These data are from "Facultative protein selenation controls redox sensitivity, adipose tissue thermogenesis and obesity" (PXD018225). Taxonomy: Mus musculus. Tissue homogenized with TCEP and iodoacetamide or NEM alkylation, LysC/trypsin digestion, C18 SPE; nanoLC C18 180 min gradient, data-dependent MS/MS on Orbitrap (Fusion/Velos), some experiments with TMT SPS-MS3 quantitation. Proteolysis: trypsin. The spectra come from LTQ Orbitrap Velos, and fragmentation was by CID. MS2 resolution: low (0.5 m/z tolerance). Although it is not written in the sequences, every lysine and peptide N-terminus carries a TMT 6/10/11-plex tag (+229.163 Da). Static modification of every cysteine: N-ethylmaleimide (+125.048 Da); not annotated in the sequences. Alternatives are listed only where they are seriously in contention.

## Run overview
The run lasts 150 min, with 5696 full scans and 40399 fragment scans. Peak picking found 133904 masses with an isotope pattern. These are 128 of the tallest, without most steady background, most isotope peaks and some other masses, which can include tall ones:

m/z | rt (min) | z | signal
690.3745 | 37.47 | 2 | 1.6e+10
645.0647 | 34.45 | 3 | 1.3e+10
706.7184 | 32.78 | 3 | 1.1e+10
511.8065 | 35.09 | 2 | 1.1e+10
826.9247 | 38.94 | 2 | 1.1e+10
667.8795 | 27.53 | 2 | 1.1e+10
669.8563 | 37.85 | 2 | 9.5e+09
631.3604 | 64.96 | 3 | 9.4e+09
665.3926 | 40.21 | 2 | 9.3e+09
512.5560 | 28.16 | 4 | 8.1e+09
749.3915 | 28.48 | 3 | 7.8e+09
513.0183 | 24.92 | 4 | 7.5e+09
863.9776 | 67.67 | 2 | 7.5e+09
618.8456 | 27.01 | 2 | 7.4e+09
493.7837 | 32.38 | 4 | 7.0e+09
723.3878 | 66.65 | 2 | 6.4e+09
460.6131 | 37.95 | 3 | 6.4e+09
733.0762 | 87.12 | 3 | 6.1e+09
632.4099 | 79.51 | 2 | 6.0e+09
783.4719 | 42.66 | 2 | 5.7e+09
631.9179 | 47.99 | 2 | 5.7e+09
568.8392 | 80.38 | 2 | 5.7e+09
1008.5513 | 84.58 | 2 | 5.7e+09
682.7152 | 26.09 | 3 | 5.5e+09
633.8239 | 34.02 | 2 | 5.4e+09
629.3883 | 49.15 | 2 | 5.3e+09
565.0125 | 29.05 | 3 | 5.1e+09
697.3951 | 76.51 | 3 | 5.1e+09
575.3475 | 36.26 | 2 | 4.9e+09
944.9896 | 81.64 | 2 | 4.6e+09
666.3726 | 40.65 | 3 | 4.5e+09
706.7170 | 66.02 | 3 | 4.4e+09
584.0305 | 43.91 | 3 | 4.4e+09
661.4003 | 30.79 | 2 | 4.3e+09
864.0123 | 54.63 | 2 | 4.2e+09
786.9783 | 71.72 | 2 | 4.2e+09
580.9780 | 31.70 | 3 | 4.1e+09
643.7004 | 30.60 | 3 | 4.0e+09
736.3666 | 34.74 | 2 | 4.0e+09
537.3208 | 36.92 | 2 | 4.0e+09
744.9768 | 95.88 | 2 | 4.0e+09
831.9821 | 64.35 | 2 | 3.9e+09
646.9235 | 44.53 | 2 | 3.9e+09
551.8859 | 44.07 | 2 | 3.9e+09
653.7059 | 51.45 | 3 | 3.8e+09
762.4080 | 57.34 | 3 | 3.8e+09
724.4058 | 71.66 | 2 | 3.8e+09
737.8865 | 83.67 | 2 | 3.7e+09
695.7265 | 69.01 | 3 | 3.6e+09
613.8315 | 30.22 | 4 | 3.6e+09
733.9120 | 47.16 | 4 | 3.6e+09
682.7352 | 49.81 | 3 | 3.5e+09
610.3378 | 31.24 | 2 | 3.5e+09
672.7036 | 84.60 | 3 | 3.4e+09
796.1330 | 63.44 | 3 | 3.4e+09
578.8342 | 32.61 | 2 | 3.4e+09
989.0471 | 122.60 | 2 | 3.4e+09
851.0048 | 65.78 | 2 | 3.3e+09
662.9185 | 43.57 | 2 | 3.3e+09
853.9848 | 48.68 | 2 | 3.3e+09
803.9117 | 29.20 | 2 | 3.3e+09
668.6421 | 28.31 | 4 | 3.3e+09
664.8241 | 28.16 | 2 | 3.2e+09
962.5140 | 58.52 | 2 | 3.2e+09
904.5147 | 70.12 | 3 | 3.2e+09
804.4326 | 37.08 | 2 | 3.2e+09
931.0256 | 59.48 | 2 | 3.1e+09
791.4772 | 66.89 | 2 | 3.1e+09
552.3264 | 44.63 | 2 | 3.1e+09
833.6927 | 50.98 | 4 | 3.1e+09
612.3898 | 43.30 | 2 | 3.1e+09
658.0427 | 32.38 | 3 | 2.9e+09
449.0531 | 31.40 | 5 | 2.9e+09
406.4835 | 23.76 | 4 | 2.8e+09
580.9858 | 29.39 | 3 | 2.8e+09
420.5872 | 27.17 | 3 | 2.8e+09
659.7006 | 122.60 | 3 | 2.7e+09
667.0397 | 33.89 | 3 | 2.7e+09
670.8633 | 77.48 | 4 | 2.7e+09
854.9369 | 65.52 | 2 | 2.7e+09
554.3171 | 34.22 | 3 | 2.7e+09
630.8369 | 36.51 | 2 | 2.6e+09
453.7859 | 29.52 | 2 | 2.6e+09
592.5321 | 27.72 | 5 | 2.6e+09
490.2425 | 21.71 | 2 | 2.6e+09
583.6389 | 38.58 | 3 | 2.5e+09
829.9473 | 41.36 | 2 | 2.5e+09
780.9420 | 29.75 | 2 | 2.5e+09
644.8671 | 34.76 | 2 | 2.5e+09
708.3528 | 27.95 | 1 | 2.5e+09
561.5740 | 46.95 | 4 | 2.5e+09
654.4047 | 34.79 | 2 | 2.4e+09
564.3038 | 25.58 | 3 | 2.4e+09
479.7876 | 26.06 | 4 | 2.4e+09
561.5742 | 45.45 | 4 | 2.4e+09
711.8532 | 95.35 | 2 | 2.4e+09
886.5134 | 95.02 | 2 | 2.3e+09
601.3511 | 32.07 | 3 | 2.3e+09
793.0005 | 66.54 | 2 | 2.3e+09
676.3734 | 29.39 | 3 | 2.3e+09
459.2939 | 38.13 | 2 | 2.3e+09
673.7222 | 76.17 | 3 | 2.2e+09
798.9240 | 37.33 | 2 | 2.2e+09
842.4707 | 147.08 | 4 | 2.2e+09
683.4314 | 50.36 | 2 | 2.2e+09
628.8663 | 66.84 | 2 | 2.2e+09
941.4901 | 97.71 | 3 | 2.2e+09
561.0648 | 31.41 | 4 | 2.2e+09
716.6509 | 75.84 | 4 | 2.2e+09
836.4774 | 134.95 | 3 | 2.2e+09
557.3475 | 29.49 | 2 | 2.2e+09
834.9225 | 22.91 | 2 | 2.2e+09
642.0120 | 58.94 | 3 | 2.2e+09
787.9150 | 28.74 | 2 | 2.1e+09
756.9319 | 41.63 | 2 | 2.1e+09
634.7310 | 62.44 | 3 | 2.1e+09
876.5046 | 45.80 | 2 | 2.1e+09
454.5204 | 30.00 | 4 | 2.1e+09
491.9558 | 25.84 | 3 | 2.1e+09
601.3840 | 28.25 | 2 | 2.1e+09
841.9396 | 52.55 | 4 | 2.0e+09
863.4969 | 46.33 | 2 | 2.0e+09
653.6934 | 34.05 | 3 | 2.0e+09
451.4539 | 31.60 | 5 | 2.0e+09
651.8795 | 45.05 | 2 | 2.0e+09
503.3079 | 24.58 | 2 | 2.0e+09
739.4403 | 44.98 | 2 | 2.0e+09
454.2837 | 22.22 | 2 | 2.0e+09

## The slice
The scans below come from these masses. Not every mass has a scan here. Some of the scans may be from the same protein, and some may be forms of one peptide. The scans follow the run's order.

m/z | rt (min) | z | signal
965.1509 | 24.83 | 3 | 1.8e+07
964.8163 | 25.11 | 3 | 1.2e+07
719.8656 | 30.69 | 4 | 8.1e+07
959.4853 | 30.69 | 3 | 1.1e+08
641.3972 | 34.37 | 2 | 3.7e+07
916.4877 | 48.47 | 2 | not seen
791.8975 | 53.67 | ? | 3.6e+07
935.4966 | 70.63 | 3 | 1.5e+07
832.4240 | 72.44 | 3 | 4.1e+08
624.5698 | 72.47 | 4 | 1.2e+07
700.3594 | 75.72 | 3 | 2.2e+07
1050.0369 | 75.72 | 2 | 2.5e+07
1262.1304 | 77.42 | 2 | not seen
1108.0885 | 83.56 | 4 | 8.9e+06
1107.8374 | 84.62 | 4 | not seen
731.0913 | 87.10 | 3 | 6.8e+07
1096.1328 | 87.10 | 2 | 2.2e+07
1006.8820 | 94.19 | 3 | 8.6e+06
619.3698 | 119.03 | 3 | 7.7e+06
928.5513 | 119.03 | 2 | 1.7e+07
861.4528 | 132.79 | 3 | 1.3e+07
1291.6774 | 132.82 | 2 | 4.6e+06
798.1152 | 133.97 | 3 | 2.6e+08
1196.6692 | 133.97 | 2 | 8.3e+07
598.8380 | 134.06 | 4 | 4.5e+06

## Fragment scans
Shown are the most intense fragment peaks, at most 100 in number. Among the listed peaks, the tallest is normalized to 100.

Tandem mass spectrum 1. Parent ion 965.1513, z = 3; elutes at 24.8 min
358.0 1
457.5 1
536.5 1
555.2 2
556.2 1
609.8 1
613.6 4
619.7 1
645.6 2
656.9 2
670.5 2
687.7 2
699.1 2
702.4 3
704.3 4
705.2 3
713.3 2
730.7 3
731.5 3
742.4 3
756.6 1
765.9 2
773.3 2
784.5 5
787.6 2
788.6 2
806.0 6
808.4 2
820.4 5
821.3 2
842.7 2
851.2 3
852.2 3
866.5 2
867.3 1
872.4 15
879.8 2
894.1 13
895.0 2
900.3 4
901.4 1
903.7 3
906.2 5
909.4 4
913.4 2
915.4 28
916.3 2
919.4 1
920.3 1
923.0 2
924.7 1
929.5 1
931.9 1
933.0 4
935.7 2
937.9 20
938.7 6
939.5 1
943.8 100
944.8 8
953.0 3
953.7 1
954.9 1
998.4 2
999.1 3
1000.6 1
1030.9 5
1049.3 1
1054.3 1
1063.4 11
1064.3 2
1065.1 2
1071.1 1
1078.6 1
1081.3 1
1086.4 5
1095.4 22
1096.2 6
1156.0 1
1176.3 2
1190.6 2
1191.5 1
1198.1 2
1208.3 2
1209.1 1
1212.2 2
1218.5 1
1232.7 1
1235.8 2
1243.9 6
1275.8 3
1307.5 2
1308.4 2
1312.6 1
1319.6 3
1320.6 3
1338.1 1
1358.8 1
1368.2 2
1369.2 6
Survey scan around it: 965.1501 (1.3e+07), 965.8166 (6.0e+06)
Candidate sequences:
  RLNEGNSAM[Oxidation]ANGIEKEPEAQEM picked at isotope +1 (very strong, 98%)
From: Septin-9 (Septin9, Q80UG5)
Marked peaks:
| m/z | ion |
|---|---|
| 915.4 | b21^3 |
| 1095.4 | b16^2 |
| 937.9 | y15-18^2 |
| 872.4 | b20^3 |
| 1243.9 | b19^2 |
| 704.3 | y6 |
| 1319.6 | y9 |
| 742.4 | b4 |
| 1320.6 | y9 isotope |
| 702.4 | b11^2 |
| 1190.6 | y8 |
| 787.6 | b13^2 |
| 1208.3 | b18^2 |
| 1191.5 | y8 isotope |

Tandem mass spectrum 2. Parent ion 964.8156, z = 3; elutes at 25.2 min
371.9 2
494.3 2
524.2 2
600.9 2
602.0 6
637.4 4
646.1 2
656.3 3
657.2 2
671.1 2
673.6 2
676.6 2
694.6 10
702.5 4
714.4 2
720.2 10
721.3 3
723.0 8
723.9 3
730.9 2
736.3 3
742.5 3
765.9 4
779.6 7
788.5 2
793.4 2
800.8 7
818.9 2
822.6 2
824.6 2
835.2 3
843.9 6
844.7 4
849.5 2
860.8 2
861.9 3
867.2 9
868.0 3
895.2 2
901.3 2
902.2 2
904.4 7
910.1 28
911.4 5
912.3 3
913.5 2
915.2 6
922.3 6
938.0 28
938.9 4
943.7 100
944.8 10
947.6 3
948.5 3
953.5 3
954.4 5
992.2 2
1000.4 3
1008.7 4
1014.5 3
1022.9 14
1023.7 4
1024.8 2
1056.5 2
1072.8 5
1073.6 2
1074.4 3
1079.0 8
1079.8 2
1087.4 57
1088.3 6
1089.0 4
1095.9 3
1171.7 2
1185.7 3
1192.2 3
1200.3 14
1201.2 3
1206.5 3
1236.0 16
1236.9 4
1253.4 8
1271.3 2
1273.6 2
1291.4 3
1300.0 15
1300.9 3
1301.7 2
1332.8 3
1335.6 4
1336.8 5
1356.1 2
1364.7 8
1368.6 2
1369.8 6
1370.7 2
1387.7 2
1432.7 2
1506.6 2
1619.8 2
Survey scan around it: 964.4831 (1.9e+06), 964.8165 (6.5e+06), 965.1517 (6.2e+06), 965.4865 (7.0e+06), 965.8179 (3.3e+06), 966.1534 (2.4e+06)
Candidate sequences:
  RLNEGNSAMANGIEKEPEAQEM[Oxidation] (very strong, 99%)
From: Septin-9 (Septin9, Q80UG5)
Marked peaks:
| m/z | ion |
|---|---|
| 1087.4 | b16^2 |
| 910.1 | b21^3 |
| 938.0 | y15-18^2 |
| 1236.0 | b19^2 |
| 1300.0 | b20^2 |
| 1022.9 | b15^2 |
| 1200.3 | b18^2 |
| 694.6 | b11^2 |
| 720.2 | y6 |
| 867.2 | b20^3 |
| 723.0 | b12^2 |
| 779.6 | b13^2 |
| 843.9 | b14^2 |
| 911.4 | y14^2 |
| 1336.8 | y9 isotope |
| 1335.6 | y9 |
| 1206.5 | y8 |
| 721.3 | y6 isotope |
| 742.5 | b4 |
| 1273.6 | b10 |
| 1387.7 | b11 |
| 1619.8 | y12 |

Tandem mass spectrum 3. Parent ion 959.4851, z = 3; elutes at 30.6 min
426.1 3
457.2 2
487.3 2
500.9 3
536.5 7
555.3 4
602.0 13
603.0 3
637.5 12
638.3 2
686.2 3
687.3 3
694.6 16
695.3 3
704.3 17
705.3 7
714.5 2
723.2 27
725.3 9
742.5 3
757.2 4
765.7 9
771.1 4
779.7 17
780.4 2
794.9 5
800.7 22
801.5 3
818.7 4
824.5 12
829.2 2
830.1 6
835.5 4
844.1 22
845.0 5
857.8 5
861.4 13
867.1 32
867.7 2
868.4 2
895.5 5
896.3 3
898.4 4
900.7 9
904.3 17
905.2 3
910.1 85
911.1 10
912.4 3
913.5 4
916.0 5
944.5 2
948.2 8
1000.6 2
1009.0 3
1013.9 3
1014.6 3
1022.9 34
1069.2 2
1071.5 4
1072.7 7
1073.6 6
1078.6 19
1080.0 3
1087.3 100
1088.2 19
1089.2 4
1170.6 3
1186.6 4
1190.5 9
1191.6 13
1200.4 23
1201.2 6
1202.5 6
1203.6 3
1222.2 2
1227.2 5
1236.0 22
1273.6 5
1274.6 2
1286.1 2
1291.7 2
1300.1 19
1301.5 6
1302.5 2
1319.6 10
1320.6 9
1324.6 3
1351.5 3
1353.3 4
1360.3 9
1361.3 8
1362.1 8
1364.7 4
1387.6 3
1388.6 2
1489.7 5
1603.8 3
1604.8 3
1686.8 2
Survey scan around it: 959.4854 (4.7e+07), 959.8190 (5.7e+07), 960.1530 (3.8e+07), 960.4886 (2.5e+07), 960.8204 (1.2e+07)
Compared with scan 2, this peptide measures about 15.99 Da lighter. The peaks in common include that scan's b14^2, b15^2, b16^2, b18^2, b19^2, b20^2, b20^3 and b21^3. Moved by the same mass: that scan's y6 to 704.3, y8 to 1190.5, y9 to 1319.6, y12 to 1603.8.
Candidate sequences:
  RLNEGNSAMANGIEKEPEAQEM (very strong, 99%)
From: Septin-9 (Septin9, Q80UG5)
Marked peaks:
| m/z | ion |
|---|---|
| 1087.3 | b16^2 |
| 910.1 | b21^3 |
| 1022.9 | b15^2 |
| 867.1 | b20^3 |
| 723.2 | b12^2 |
| 1200.4 | b18^2 |
| 844.1 | b14^2 |
| 1236.0 | b19^2 |
| 800.7 | b18^3 |
| 1300.1 | b20^2 |
| 704.3 | y6 |
| 779.7 | b13^2 |
| 694.6 | b11^2 |
| 1191.6 | b18-17^2 or b18-18^2 |
| 602.0 | b9^2 |
| 637.5 | b10^2 |
| 824.5 | b19^3 |
| 1319.6 | y9 |
| 725.3 | b4-17 or b16^3 |
| 1190.5 | y8 |
| 1320.6 | y9 isotope |
| 705.3 | y6 isotope |
| 1202.5 | b9 |
| 895.5 | b6-18 |
| 1489.7 | y11 |
| 1273.6 | b10 |
| 1071.5 | b8 |
| 913.5 | b6 |
| 1387.6 | b11 |
| 742.5 | b4 |
| 1203.6 | b9 isotope |
| 1603.8 | y12 |
| 1604.8 | y12 isotope |
| 1388.6 | b11 isotope |
| 1686.8 | b14 |
| 1274.6 | b10 isotope |
| 1000.6 | b7 |

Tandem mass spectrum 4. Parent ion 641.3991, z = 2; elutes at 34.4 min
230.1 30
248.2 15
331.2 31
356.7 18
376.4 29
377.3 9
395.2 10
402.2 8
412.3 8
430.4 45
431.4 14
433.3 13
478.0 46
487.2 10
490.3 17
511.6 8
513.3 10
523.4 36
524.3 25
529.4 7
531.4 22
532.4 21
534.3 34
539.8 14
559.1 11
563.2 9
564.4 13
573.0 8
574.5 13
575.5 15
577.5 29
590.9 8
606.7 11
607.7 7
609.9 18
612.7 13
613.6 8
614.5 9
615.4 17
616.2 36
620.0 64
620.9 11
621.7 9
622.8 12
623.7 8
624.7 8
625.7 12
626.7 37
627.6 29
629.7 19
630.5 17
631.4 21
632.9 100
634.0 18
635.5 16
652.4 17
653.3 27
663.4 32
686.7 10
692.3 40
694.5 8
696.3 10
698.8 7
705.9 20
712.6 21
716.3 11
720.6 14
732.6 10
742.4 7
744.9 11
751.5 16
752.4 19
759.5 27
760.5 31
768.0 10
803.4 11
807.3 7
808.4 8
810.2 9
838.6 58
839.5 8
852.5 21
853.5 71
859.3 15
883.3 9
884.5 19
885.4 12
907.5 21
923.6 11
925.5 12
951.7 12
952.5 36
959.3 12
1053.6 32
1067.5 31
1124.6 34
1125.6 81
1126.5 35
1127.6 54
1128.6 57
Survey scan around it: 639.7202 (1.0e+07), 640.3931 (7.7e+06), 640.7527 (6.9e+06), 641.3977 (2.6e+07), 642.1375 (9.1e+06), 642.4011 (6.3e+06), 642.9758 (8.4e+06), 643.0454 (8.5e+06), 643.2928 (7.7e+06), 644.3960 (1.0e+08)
Candidate sequences:
  TVTVEFK (strong, 85%)
  anything else (very weak, 15%)
From: SEC24 homolog C, COPII coat complex component (Sec24c, G3X972)
Marked peaks:
| m/z | ion |
|---|---|
| 632.9 | prec-18^2 |
| 430.4 | b2 |
| 523.4 | y2 |
| 331.2 | b1 |
| 376.4 | y1 |
| 759.5 | b5 |
| 531.4 | b3 |
| 852.5 | y5 |
| 652.4 | y3 |
| 751.5 | y4 |
| 431.4 | b2 isotope |
| 951.7 | y6 |
| 513.3 | b3-18 |
| 377.3 | y1 isotope |
| 412.3 | b2-18 |
| 402.2 | a2 |

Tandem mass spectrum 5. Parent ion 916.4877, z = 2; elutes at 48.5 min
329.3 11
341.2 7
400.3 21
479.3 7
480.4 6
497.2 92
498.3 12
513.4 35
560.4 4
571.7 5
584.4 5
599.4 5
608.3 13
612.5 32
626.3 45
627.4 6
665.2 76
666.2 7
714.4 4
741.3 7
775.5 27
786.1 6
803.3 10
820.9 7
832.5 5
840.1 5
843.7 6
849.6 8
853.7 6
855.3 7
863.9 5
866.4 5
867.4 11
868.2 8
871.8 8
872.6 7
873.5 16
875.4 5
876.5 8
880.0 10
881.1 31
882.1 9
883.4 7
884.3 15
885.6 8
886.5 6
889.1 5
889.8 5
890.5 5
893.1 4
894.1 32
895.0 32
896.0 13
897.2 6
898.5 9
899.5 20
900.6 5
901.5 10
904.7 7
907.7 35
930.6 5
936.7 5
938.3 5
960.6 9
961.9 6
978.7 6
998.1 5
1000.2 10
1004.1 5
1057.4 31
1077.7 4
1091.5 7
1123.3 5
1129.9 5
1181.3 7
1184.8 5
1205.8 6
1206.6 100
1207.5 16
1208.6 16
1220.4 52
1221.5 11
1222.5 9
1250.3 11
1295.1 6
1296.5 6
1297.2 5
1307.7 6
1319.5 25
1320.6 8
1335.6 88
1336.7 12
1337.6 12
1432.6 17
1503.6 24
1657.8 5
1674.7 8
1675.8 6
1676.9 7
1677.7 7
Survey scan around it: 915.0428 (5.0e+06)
Candidate sequences:
  VALVYGQMN[Deamidated]EPPGAR (very strong, 99%)
From: ATP synthase F(1) complex catalytic subunit beta, mitochondrial (Atp5f1b, P56480)
Marked peaks:
| m/z | ion |
|---|---|
| 1206.6 | b9 |
| 497.2 | y5 |
| 1335.6 | b10 |
| 1220.4 | y11 |
| 626.3 | y6 |
| 907.7 | prec-18^2 |
| 513.4 | b3 |
| 612.5 | b4 |
| 1057.4 | y10 |
| 775.5 | b5 |
| 1319.5 | y12 |
| 1503.6 | y14 |
| 400.3 | b2 or y4 |
| 1432.6 | y13 or b11 |
| 1207.5 | b9 isotope |
| 608.3 | y6-18 |
| 498.3 | y5 isotope |
| 1336.7 | b10 isotope |
| 329.3 | b1 |
| 1221.5 | y11 isotope |
| 1000.2 | y9 |
| 960.6 | b7 |
| 1320.6 | y12 isotope |
| 741.3 | y7 |
| 855.3 | y8-17 |
| 479.3 | y5-18 |
| 1091.5 | b8 |
| 627.4 | y6 isotope |
| 1307.7 | a10 |
| 832.5 | b6 |
| 584.4 | a4 |
| 1657.8 | b14 |

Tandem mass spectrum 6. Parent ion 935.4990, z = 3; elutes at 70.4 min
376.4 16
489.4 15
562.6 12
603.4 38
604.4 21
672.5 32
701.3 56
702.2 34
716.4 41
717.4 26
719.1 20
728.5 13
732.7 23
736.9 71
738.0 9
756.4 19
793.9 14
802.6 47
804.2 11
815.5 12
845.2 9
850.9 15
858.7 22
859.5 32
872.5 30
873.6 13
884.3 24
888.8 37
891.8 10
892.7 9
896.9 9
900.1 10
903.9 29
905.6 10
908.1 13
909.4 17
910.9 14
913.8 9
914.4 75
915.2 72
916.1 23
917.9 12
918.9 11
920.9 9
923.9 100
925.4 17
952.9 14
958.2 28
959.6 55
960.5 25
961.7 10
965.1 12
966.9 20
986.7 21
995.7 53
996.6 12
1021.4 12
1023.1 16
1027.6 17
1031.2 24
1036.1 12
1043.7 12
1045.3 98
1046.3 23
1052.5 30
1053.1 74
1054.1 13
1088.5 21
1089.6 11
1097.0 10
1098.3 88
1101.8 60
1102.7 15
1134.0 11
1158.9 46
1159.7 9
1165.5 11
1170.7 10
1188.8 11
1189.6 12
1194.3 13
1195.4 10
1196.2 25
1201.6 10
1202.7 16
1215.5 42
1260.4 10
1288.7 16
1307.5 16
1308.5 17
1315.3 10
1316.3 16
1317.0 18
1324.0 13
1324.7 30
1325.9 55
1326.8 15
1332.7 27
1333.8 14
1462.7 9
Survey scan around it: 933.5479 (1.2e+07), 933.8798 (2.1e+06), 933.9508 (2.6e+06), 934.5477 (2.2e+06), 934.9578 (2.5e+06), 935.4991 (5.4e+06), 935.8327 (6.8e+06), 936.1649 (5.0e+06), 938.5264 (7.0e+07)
Candidate sequences:
  T[Formyl]REGNDLYHEMIESGVINLK (moderate, 70%)
  anything else (very weak, 30%)
From: ATP synthase F(1) complex catalytic subunit beta, mitochondrial (Atp5f1b, P56480), if the peptide is right
Marked peaks:
| m/z | ion |
|---|---|
| 923.9 | b13^2 |
| 1045.3 | b16^2 |
| 914.4 | b13-18^2 |
| 736.9 | b10^2 |
| 1101.8 | b17^2 |
| 701.3 | b4 |
| 959.6 | y7 |
| 995.7 | y15^2 or b15^2 |
| 802.6 | b11^2 |
| 1158.9 | b18^2 |
| 1215.5 | b19^2 |
| 716.4 | y4 |
| 603.4 | y3 |
| 702.2 | b4 isotope |
| 672.5 | b9^2 |
| 872.5 | y6 |
| 1052.5 | y16^2 |
| 1332.7 | y10 |
| 960.5 | y7 isotope |
| 1088.5 | y8 |
| 966.9 | b14^2 |
| 376.4 | y1 |
| 489.4 | y2 |
| 1333.8 | y10 isotope |
| 873.6 | y6 isotope |
| 1036.1 | b16-18^2 |
| 815.5 | y5 |
| 1089.6 | y8 isotope |
| 1201.6 | y9 |

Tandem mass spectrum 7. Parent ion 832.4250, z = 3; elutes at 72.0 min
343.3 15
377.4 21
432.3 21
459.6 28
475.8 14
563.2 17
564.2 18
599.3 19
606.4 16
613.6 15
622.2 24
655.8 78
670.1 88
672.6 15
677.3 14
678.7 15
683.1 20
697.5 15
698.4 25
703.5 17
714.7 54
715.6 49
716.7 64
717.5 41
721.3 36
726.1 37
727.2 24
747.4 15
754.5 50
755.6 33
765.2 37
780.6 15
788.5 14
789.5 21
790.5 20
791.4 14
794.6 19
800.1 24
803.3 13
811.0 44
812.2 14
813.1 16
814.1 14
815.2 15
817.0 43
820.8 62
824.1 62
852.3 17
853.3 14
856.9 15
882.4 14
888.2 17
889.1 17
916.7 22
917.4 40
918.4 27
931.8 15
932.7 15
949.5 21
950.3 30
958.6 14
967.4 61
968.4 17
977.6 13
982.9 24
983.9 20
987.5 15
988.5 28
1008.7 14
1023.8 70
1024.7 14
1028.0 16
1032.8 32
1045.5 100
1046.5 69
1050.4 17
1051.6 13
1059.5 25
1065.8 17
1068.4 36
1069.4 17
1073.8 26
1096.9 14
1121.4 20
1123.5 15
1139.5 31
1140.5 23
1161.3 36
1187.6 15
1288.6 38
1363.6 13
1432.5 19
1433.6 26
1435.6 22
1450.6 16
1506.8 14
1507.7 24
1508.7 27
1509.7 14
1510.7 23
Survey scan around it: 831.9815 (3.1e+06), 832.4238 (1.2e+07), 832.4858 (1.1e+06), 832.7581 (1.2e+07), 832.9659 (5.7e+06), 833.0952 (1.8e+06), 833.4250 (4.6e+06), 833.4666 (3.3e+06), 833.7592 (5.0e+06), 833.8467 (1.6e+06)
Candidate sequences:
  IPSAVGYQPTLATDMGTMQER (very strong, 99%)
From: ATP synthase F(1) complex catalytic subunit beta, mitochondrial (Atp5f1b, P56480)
Marked peaks:
| m/z | ion |
|---|---|
| 1045.5 | b8 |
| 670.1 | b11-18^2 |
| 1046.5 | b8 isotope |
| 967.4 | y8 |
| 714.7 | b12^2 |
| 754.5 | b6 |
| 917.4 | b7 |
| 726.1 | y13^2 |
| 765.2 | b13^2 |
| 1068.4 | y9 |
| 721.3 | y6 |
| 1161.3 | b20^2 |
| 1032.8 | b18^2 |
| 1139.5 | y10 |
| 950.3 | y8-17 |
| 918.4 | b7 isotope |
| 1433.6 | y13-17 |
| 622.2 | b10^2 |
| 1140.5 | y10 isotope |
| 916.7 | b16^2 |
| 432.3 | y3 |
| 949.5 | y17^2 |
| 1050.4 | y9-18 |
| 852.3 | y7 |
| 1069.4 | y9 isotope |
| 968.4 | y8 isotope |
| 563.2 | y4 |
| 1450.6 | y13 |
| 343.3 | b1 |
| 697.5 | b5 |
| 677.3 | y12^2 |
| 1051.6 | y9-18 isotope |

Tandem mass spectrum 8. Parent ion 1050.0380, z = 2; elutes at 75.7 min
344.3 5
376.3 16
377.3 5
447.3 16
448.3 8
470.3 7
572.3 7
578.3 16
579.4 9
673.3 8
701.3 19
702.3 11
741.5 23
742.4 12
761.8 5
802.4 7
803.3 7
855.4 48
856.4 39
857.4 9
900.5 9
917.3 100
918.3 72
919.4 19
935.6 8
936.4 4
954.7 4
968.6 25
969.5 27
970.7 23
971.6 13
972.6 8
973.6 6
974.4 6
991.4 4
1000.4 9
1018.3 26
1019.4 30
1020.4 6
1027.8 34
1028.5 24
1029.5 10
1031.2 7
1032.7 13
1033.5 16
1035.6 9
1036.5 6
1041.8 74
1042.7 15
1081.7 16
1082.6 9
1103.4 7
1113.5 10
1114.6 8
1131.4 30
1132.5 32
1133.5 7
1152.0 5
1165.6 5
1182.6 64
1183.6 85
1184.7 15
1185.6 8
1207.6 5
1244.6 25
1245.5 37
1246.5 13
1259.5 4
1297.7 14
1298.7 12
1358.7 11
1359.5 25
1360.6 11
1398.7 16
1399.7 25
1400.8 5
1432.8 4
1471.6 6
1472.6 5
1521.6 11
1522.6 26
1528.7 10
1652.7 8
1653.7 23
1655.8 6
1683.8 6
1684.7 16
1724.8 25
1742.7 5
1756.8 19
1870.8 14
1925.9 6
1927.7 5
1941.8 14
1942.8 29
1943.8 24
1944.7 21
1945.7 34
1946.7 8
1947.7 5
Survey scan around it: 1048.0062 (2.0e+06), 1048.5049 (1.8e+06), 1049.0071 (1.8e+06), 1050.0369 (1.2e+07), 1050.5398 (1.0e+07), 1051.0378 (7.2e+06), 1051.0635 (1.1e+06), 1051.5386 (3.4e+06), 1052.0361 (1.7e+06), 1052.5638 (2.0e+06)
Candidate sequences:
  NCETDTLINYMAK (very strong, 99%)
From: SEC24 homolog C, COPII coat complex component (Sec24c, G3X972)
Marked peaks:
| m/z | ion |
|---|---|
| 917.3 | b5 |
| 1041.8 | prec-17^2 |
| 918.3 | b5 isotope |
| 1182.6 | y8 |
| 855.4 | y5 |
| 1131.4 | b7 |
| 1018.3 | b6 |
| 968.6 | y6 |
| 1244.6 | b8 |
| 741.5 | y4 |
| 701.3 | b3 |
| 1398.7 | y10 |
| 1081.7 | y7 |
| 376.3 | y1 |
| 578.3 | y3 |
| 447.3 | y2 |
| 1297.7 | y9 |
| 1298.7 | y9 isotope |
| 742.4 | y4 isotope |
| 1521.6 | b10 |
| 1358.7 | b9 |
| 702.3 | b3 isotope |
| 1113.5 | b7-18 |
| 1000.4 | b6-18 |
| 1082.6 | y7 isotope |
| 1114.6 | b7-18 isotope |
| 1652.7 | b11 |
| 673.3 | a3 |
| 802.4 | b4 |
| 572.3 | b2 |
| 1103.4 | a7 |
| 1165.6 | y8-17 |
| 344.3 | b1 |
| 377.3 | y1 isotope |

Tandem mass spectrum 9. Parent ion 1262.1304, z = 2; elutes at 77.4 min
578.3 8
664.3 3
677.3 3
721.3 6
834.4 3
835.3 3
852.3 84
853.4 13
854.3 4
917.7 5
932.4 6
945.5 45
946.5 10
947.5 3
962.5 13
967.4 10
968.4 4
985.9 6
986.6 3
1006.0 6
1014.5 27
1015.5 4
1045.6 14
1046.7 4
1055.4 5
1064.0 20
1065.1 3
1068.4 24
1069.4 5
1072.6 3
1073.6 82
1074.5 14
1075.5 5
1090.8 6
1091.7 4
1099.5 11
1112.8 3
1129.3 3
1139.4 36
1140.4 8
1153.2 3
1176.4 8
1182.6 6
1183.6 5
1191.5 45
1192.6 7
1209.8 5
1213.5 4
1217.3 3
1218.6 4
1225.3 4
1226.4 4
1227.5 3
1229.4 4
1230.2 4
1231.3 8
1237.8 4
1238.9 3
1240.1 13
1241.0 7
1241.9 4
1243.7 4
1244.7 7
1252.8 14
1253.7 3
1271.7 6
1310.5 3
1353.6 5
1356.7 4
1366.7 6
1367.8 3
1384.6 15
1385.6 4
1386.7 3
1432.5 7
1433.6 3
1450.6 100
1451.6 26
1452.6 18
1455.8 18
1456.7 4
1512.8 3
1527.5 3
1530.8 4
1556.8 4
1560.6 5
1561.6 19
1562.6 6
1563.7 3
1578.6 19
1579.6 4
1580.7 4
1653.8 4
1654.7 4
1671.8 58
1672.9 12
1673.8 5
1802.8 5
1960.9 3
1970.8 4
Against scan 7, this peptide measures about 27.99 Da heavier. Recurring here: scan 7's y6, y7, y8, y9, y10, y12^2 and y13. Moved by the same mass: scan 7's b7 to 945.5, b8 to 1073.6.
Candidate sequences:
  IPS[Formyl]AVGYQPTLATDMGTMQER (moderate, 80%)
  anything else (very weak, 20%)
From: ATP synthase F(1) complex catalytic subunit beta, mitochondrial (Atp5f1b, P56480), if the peptide is right
Marked peaks:
| m/z | ion |
|---|---|
| 1450.6 | y13 |
| 852.3 | y7 |
| 1073.6 | b8 |
| 1671.8 | b14 |
| 945.5 | b7 |
| 1139.4 | y10 |
| 1451.6 | y13 isotope |
| 1068.4 | y9 |
| 1561.6 | y14-17 |
| 1578.6 | y14 |
| 1455.8 | b12 |
| 1384.6 | b11 |
| 1074.5 | b8 isotope |
| 1045.6 | a8 |
| 853.4 | y7 isotope |
| 1672.9 | b14 isotope |
| 967.4 | y8 |
| 946.5 | b7 isotope |
| 1140.4 | y10 isotope |
| 1432.5 | y13-18 |
| 1271.7 | b10 |
| 721.3 | y6 |
| 1366.7 | b11-18 |
| 1562.6 | y14-17 isotope |
| 1802.8 | b15 |
| 1353.6 | y12 |
| 1560.6 | y14-18 |
| 1069.4 | y9 isotope |
| 1556.8 | b13 |
| 1654.7 | b14-17 |
| 1579.6 | y14 isotope |
| 1653.8 | b14-18 |
| 968.4 | y8 isotope |
| 1385.6 | b11 isotope |
| 1456.7 | b12 isotope |
| 1356.7 | a11 |
| 835.3 | y7-17 |
| 677.3 | y12^2 |
| 1960.9 | b17 |
| 664.3 | y5 |

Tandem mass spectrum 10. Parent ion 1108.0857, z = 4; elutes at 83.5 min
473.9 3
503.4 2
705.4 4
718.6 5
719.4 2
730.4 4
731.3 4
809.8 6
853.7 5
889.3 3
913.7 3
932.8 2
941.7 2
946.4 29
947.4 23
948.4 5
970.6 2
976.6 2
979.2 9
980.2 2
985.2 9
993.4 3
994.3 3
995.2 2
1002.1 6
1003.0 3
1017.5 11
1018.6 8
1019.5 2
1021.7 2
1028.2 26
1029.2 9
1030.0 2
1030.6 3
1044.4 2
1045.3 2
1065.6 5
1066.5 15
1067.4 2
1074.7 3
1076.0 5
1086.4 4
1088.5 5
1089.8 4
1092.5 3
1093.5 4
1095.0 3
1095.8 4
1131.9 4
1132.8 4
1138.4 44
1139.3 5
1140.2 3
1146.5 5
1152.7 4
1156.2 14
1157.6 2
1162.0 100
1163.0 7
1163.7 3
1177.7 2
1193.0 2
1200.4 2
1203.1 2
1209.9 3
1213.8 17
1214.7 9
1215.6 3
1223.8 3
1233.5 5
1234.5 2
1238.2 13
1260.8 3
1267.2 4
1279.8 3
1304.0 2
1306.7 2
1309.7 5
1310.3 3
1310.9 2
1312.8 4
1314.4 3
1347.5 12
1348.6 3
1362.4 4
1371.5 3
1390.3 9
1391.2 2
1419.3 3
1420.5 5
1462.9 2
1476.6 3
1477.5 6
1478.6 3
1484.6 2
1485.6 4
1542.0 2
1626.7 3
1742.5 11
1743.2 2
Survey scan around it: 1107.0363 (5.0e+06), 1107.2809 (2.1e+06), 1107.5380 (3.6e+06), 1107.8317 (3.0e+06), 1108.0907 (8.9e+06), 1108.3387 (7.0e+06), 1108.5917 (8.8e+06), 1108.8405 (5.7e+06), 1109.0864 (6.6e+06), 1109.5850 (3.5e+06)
Candidate sequences:
  RVEIQVPKPAEAPN[Deamidated]CPLPSQTLENSEAPMSQLQSR (weak, 40%)
  RVEIQ[Deamidated]VPKPAEAPNCPLPSQTLENSEAPMSQLQSR (very weak, 25%)
  RVEIQVPKPAEAPNCPLPSQTLEN[Deamidated]SEAPMSQLQSR (very weak, 10%)
  RVEIQVPKPAEAPNCPLPSQ[Deamidated]TLENSEAPMSQLQSR (very weak, 10%)
  anything else (very weak, 15%)
These differ only in where the modification sits.
From: Septin-9 (Septin9, Q80UG5)
Marked peaks for the first candidate:
| m/z | ion |
|---|---|
| 1162.0 | b27^3 |
| 1138.4 | b26^3 |
| 946.4 | y8 |
| 1028.2 | b23^3 |
| 1066.5 | b24^3 |
| 1238.2 | b29^3 |
| 1347.5 | y12 |
| 1742.5 | b27^2 |
| 1017.5 | y9 |
| 985.2 | b22^3 |
| 1390.3 | b33^3 |
| 1018.6 | y9 isotope |
| 1002.1 | y18^2 |
| 1146.5 | y10 |
| 1233.5 | y11 |
| 1348.6 | y12 isotope |
| 1476.6 | y13 |
| 1234.5 | y11 isotope |
| 503.4 | y4 |

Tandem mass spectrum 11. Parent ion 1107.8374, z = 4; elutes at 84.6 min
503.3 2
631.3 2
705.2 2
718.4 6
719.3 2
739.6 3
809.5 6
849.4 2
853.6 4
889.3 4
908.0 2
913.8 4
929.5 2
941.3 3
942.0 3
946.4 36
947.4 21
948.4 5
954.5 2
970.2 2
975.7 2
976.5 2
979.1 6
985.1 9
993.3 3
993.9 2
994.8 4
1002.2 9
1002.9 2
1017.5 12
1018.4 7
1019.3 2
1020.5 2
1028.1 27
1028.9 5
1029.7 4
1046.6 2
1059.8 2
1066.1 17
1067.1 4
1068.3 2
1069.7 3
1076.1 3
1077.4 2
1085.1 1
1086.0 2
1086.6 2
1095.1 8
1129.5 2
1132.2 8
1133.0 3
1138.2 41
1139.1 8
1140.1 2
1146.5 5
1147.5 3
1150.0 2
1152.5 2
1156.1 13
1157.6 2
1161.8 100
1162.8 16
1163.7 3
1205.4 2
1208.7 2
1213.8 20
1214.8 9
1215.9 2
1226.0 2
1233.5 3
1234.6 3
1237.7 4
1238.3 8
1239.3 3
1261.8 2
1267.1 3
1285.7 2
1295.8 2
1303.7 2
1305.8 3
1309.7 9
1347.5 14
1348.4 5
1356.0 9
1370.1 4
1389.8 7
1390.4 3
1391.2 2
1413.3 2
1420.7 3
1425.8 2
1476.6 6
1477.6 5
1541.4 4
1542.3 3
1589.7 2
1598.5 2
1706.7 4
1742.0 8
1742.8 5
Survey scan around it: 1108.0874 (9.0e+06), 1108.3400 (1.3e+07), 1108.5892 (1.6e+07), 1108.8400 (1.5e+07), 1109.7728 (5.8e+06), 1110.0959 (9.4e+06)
Candidate sequences:
  RVEIQVPKPAEAPNCPLPSQTLENSEAPMSQLQSR (very strong, 99%)
From: Septin-9 (Septin9, Q80UG5)
Marked peaks:
| m/z | ion |
|---|---|
| 1161.8 | b27^3 |
| 1138.2 | b26^3 |
| 946.4 | y8 |
| 1028.1 | b23^3 |
| 947.4 | y8 isotope |
| 1213.8 | b17^2 |
| 1066.1 | b24^3 |
| 1347.5 | y12 |
| 1017.5 | y9 |
| 985.1 | b22^3 |
| 1002.2 | y18^2 |
| 1742.0 | b27^2 |
| 1095.1 | b25^3 |
| 1018.4 | y9 isotope |
| 1476.6 | y13 |
| 718.4 | y6 |
| 1146.5 | y10 |
| 1477.6 | y13 isotope |
| 1348.4 | y12 isotope |
| 853.6 | b11^2 |
| 1541.4 | b23^2 |
| 1233.5 | y11 |
| 1147.5 | y10 isotope |
| 1305.8 | b19^2 |
| 1234.6 | y11 isotope |
| 503.3 | y4 |
| 849.4 | y7 |
| 719.3 | y6 isotope |

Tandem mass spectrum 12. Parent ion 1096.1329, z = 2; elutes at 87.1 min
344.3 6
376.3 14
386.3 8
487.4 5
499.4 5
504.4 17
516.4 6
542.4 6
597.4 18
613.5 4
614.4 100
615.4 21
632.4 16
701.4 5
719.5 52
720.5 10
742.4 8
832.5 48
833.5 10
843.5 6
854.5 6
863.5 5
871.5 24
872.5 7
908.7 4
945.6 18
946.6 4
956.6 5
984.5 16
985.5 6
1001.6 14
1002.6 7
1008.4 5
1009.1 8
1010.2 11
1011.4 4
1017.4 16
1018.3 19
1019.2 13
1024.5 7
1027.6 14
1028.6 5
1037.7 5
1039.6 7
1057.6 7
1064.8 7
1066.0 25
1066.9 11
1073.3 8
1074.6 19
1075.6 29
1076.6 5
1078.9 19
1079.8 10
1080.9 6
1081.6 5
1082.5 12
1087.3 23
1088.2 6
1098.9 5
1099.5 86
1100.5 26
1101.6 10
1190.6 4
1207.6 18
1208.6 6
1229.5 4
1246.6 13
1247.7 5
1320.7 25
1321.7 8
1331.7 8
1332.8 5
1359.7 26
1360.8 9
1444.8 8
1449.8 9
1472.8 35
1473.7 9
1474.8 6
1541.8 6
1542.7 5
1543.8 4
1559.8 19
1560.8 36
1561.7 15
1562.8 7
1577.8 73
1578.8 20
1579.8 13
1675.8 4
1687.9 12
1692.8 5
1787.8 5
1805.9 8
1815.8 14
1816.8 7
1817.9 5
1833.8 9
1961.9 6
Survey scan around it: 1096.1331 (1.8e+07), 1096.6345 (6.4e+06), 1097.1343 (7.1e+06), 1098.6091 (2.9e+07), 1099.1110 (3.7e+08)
Candidate sequences:
  RLDQELDFILSQQK (very strong, 99%)
From: Nuclear pore glycoprotein p62 (Nup62, Q63850)
Marked peaks:
| m/z | ion |
|---|---|
| 614.4 | b3 |
| 1099.5 | b7 |
| 1577.8 | y11 |
| 719.5 | y4 |
| 832.5 | y5 |
| 1560.8 | y11-17 |
| 1472.8 | b10 |
| 1075.6 | y7-17 |
| 1100.5 | b7 isotope |
| 1359.7 | b9 |
| 1320.7 | y9 |
| 871.5 | b5 |
| 1087.3 | prec-18^2 |
| 615.4 | b3 isotope |
| 1578.8 | y11 isotope |
| 1559.8 | b11 |
| 1074.6 | y7-18 |
| 597.4 | b3-17 |
| 1207.6 | y8 |
| 945.6 | y6 |
| 504.4 | y2 |
| 984.5 | b6 |
| 632.4 | y3 |
| 1561.7 | y11-17 isotope |
| 1815.8 | b13 |
| 376.3 | y1 |
| 1246.6 | b8 |
| 1687.9 | b12 |
| 1082.5 | b7-17 |
| 833.5 | y5 isotope |
| 720.5 | y4 isotope |
| 1473.7 | b10 isotope |
| 1360.8 | b9 isotope |
| 1449.8 | y10 |
| 1444.8 | a10 |
| 1805.9 | y13 |
| 1331.7 | a9 |
| 1321.7 | y9 isotope |
| 386.3 | b1 |
| 742.4 | b4 |
| 1816.8 | b13 isotope |
| 872.5 | b5 isotope |
| 1541.8 | b11-18 |
| 843.5 | a5 |
| 1208.6 | y8 isotope |
| 854.5 | b5-17 |
| 985.5 | b6 isotope |
| 1692.8 | y12 |
| 1247.7 | b8 isotope |
| 1081.6 | b7-18 |
| 1076.6 | y7-17 isotope |
| 956.6 | a6 |
| 499.4 | b2 |
| 487.4 | y2-17 |
| 1787.8 | y13-18 |
| 701.4 | y4-18 |
| 946.6 | y6 isotope |
| 1190.6 | y8-17 |
| 1229.5 | b8-17 |
| 1675.8 | y12-17 |

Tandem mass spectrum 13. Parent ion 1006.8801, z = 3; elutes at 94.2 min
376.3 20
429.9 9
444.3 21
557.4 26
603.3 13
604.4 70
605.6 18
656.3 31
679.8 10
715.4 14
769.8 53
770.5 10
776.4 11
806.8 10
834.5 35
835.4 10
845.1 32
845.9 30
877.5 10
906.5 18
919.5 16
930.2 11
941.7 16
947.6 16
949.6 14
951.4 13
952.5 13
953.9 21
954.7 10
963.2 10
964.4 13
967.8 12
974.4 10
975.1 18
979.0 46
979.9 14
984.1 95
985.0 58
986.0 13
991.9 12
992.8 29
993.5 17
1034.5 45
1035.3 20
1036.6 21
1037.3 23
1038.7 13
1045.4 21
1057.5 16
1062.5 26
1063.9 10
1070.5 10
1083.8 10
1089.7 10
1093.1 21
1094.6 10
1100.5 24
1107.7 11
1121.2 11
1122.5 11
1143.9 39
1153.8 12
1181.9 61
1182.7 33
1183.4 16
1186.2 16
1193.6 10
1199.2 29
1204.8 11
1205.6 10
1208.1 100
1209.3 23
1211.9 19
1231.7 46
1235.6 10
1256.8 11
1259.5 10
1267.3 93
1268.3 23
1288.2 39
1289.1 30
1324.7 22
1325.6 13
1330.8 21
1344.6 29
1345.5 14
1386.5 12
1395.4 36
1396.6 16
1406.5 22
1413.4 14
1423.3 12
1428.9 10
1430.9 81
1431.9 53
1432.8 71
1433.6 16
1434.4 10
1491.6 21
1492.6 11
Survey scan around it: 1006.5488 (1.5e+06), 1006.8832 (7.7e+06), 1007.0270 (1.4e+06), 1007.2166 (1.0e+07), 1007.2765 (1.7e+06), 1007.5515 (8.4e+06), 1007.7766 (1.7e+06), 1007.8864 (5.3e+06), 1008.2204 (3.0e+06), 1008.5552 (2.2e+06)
Candidate sequences:
  TILVYSRPPCQPQFSLTEPMK (very strong, 99%)
From: BRISC and BRCA1-A complex member 1 (Babam1, Q3UI43)
Marked peaks:
| m/z | ion |
|---|---|
| 1208.1 | b18^2 |
| 984.1 | b14-18^2 |
| 604.4 | y3 |
| 1181.9 | y8 or y17^2 |
| 1231.7 | y18^2 |
| 979.0 | y14^2 |
| 1034.5 | y7 |
| 1143.9 | b17^2 |
| 1288.2 | y19^2 |
| 834.5 | y5 |
| 656.3 | b4 |
| 557.4 | b3 |
| 1062.5 | b7 |
| 1100.5 | y16^2 |
| 444.3 | b2 |
| 1093.1 | b16^2 |
| 1036.6 | b15^2 |
| 376.3 | y1 |
| 605.6 | y3 isotope |
| 906.5 | b6 |
| 919.5 | b13^2 |
| 947.6 | y6 |
| 1256.8 | b9 or b19^2 |
| 835.4 | y5 isotope |
| 806.8 | b11^2 |

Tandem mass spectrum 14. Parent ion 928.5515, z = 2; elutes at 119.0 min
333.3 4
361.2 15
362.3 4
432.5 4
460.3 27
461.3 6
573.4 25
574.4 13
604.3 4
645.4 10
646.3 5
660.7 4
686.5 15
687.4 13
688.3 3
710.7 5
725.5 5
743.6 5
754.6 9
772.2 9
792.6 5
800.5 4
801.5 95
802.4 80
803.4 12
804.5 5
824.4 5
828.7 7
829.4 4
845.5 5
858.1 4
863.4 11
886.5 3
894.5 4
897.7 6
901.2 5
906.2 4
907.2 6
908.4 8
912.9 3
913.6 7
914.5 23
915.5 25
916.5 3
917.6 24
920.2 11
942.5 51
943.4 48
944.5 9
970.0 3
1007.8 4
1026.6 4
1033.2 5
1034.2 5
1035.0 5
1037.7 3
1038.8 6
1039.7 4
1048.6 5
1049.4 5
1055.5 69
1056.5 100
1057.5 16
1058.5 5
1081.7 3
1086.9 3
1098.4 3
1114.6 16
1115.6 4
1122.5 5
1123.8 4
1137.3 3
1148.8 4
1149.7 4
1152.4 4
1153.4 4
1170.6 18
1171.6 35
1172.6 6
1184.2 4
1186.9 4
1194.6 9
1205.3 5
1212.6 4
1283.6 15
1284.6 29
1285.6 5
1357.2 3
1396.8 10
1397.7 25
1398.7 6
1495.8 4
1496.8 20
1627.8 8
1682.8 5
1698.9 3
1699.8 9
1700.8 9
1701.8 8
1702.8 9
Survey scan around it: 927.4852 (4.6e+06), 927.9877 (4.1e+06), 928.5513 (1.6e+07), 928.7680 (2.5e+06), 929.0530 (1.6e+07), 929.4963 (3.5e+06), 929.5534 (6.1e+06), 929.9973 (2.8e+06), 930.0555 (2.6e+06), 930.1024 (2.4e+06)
Candidate sequences:
  MVLLDLPSIGSQVVR (very strong, 99%)
From: Vacuolar protein sorting-associated protein 53 homolog (Vps53, Q8CCB4)
Marked peaks:
| m/z | ion |
|---|---|
| 801.5 | b5 |
| 1055.5 | y10 |
| 942.5 | y9 |
| 460.3 | b2 |
| 573.4 | b3 |
| 914.5 | b6 |
| 1170.6 | y11 |
| 686.5 | b4 |
| 361.2 | b1 |
| 1283.6 | y12 |
| 574.4 | b3 isotope |
| 1396.8 | y13 |
| 645.4 | y6 |
| 461.3 | b2 isotope |
| 845.5 | y8 |
| 646.3 | y6 isotope |
| 1495.8 | y14 |
| 333.3 | a1 |
| 362.3 | b1 isotope |
| 886.5 | a6 |
| 1037.7 | y10-18 |

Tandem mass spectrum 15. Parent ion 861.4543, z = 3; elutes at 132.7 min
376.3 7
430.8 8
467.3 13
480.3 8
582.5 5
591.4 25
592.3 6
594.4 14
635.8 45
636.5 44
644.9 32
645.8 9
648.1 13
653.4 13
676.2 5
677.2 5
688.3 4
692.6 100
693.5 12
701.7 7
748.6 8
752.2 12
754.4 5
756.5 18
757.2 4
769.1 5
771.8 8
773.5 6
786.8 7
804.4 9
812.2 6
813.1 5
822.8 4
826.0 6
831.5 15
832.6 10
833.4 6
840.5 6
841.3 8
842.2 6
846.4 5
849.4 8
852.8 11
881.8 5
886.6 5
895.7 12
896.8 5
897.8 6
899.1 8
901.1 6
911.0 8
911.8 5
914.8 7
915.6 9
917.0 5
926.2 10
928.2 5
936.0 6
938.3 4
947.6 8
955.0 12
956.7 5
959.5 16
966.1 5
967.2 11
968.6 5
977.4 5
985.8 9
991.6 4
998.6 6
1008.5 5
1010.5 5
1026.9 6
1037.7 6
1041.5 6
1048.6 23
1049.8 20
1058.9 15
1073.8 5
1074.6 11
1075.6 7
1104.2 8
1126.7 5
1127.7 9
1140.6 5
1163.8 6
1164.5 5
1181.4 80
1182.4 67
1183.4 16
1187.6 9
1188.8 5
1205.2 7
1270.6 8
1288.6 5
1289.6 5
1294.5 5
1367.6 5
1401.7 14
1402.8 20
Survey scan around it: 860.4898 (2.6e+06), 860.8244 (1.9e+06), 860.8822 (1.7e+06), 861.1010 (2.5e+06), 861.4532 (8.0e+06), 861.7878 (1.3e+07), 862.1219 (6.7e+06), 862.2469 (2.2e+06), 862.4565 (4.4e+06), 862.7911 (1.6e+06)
Candidate sequences:
  FILQEVDITLPENSTWYER (very strong, 99%)
From: Glutaredoxin-like protein C5orf63 homolog (Q9CWB7)
Marked peaks:
| m/z | ion |
|---|---|
| 692.6 | b10-18^2 |
| 1181.4 | y9 |
| 1182.4 | y9 isotope |
| 635.8 | b9-18^2 |
| 644.9 | b9^2 |
| 591.4 | y9^2 |
| 959.5 | b6 |
| 1058.9 | b16^2 |
| 1401.7 | b10 |
| 594.4 | b8^2 |
| 467.3 | y3 |
| 653.4 | y4 |
| 648.1 | y10^2 |
| 1074.6 | b7 |
| 1187.6 | b8 |
| 841.3 | y6 |
| 1075.6 | b7 isotope |
| 754.4 | y5 |
| 1288.6 | b9 |
| 1289.6 | b9 isotope |
| 1188.8 | b8 isotope |
| 1294.5 | y10 |

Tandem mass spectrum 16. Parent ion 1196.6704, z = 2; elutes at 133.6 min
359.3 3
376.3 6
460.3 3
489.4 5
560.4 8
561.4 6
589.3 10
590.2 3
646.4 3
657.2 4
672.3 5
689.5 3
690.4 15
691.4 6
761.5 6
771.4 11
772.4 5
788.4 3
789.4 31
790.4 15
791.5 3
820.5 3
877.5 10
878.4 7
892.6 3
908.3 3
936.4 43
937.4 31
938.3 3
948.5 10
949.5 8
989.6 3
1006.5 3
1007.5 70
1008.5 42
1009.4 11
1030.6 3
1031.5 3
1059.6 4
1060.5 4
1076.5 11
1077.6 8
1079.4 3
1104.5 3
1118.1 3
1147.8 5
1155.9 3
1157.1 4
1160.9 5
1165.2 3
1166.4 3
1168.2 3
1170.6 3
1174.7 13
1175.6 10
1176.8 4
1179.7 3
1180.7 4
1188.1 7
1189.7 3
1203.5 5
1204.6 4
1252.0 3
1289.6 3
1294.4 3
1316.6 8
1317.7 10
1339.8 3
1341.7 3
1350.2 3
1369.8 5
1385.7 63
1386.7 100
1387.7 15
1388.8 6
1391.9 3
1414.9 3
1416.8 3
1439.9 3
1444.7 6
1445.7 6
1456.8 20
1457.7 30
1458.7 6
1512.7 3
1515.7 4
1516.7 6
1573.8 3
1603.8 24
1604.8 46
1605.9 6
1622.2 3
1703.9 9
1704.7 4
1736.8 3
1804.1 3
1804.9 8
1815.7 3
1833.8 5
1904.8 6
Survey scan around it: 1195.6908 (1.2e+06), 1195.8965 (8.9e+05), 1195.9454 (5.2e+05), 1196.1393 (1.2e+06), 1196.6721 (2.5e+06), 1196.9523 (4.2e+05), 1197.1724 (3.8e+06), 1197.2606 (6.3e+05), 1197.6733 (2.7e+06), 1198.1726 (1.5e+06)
Candidate sequences:
  ETETVFAPVIQAGMEALK (very strong, 99%)
From: SEC24 homolog C, COPII coat complex component (Sec24c, G3X972)
Marked peaks:
| m/z | ion |
|---|---|
| 1007.5 | b7 |
| 1385.7 | y11 |
| 936.4 | b6 |
| 1008.5 | b7 isotope |
| 937.4 | b6 isotope |
| 789.4 | b5 |
| 1603.8 | y13 |
| 1456.8 | y12 |
| 690.4 | b4 |
| 790.4 | b5 isotope |
| 771.4 | b5-18 |
| 1076.5 | y8 |
| 589.3 | b3 |
| 948.5 | y7 |
| 877.5 | y6 |
| 1703.9 | b14 |
| 1804.9 | a15 |
| 560.4 | y3 |
| 1077.6 | y8 isotope |
| 949.5 | y7 isotope |
| 1316.6 | b10 |
| 878.4 | y6 isotope |
| 1445.7 | b11 isotope |
| 691.4 | b4 isotope |
| 1444.7 | b11 |
| 376.3 | y1 |
| 489.4 | y2 |
| 672.3 | b4-18 |
| 1203.5 | b9 |
| 772.4 | b5-18 isotope |
| 1059.6 | y8-17 |
| 1204.6 | b9 isotope |
| 1704.7 | b14 isotope |
| 1515.7 | b12 |
| 1060.5 | y8-17 isotope |
| 689.5 | y4 |
| 1804.1 | y15 |
| 820.5 | y5 |
| 1439.9 | y12-17 |
| 460.3 | b2 |
| 1189.7 | y9 |
| 590.2 | b3 isotope |
| 1104.5 | b8 |
| 989.6 | b7-18 |
| 1416.8 | a11 |

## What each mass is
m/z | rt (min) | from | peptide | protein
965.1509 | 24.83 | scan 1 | RLNEGNSAM[Oxidation]ANGIEKEPEAQEM picked at isotope +1 | Septin9
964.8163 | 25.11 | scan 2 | RLNEGNSAMANGIEKEPEAQEM[Oxidation] | Septin9
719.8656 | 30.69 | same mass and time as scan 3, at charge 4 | RLNEGNSAMANGIEKEPEAQEM | Septin9
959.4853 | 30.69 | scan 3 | RLNEGNSAMANGIEKEPEAQEM | Septin9
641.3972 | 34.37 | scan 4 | TVTVEFK | Sec24c
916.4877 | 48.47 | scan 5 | VALVYGQMN[Deamidated]EPPGAR | Atp5f1b
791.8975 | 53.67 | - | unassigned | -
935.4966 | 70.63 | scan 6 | T[Formyl]REGNDLYHEMIESGVINLK (uncertain) | Atp5f1b, if the peptide is right
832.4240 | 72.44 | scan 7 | IPSAVGYQPTLATDMGTMQER | Atp5f1b
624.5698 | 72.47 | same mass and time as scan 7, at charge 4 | IPSAVGYQPTLATDMGTMQER | Atp5f1b
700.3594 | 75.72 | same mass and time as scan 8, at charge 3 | NCETDTLINYMAK | Sec24c
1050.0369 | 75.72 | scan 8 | NCETDTLINYMAK | Sec24c
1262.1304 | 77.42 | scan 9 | IPS[Formyl]AVGYQPTLATDMGTMQER (uncertain) | Atp5f1b, if the peptide is right
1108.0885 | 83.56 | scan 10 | RVEIQVPKPAEAPN[Deamidated]CPLPSQTLENSEAPMSQLQSR (site uncertain) | Septin9
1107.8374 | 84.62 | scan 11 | RVEIQVPKPAEAPNCPLPSQTLENSEAPMSQLQSR | Septin9
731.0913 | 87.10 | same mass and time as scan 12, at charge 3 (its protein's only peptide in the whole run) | RLDQELDFILSQQK | Nup62 (rests on one peptide)
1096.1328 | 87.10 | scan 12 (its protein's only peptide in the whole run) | RLDQELDFILSQQK | Nup62 (rests on one peptide)
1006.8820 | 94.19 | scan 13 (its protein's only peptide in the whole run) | TILVYSRPPCQPQFSLTEPMK | Babam1 (rests on one peptide)
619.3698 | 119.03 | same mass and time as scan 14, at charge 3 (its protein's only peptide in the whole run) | MVLLDLPSIGSQVVR | Vps53 (rests on one peptide)
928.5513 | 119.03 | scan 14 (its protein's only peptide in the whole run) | MVLLDLPSIGSQVVR | Vps53 (rests on one peptide)
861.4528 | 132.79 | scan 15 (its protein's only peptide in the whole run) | FILQEVDITLPENSTWYER | Glutaredoxin-like protein C5orf63 homolog (Q9CWB7) (rests on one peptide)
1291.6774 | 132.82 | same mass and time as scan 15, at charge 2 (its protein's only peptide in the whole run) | FILQEVDITLPENSTWYER | Glutaredoxin-like protein C5orf63 homolog (Q9CWB7) (rests on one peptide)
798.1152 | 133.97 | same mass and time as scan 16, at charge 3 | ETETVFAPVIQAGMEALK | Sec24c
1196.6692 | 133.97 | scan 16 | ETETVFAPVIQAGMEALK | Sec24c
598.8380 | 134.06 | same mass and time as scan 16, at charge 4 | ETETVFAPVIQAGMEALK | Sec24c

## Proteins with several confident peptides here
- Scans 1, 2, 3, 10 and 11: 2 peptides of Septin-9 (Septin9, Q80UG5). These scans cover residues 188-222 and 562-583 of its 583 residues.
- Scans 4, 8 and 16: 3 peptides of SEC24 homolog C, COPII coat complex component (Sec24c, G3X972). These scans cover residues 616-633, 790-796 and 843-855 of its 1096 residues.
- Scans 5 and 7: 2 peptides of ATP synthase F(1) complex catalytic subunit beta, mitochondrial (Atp5f1b, P56480). These scans cover residues 265-279 and 325-345 of its 529 residues. Scans 6 and 9 may belong here too.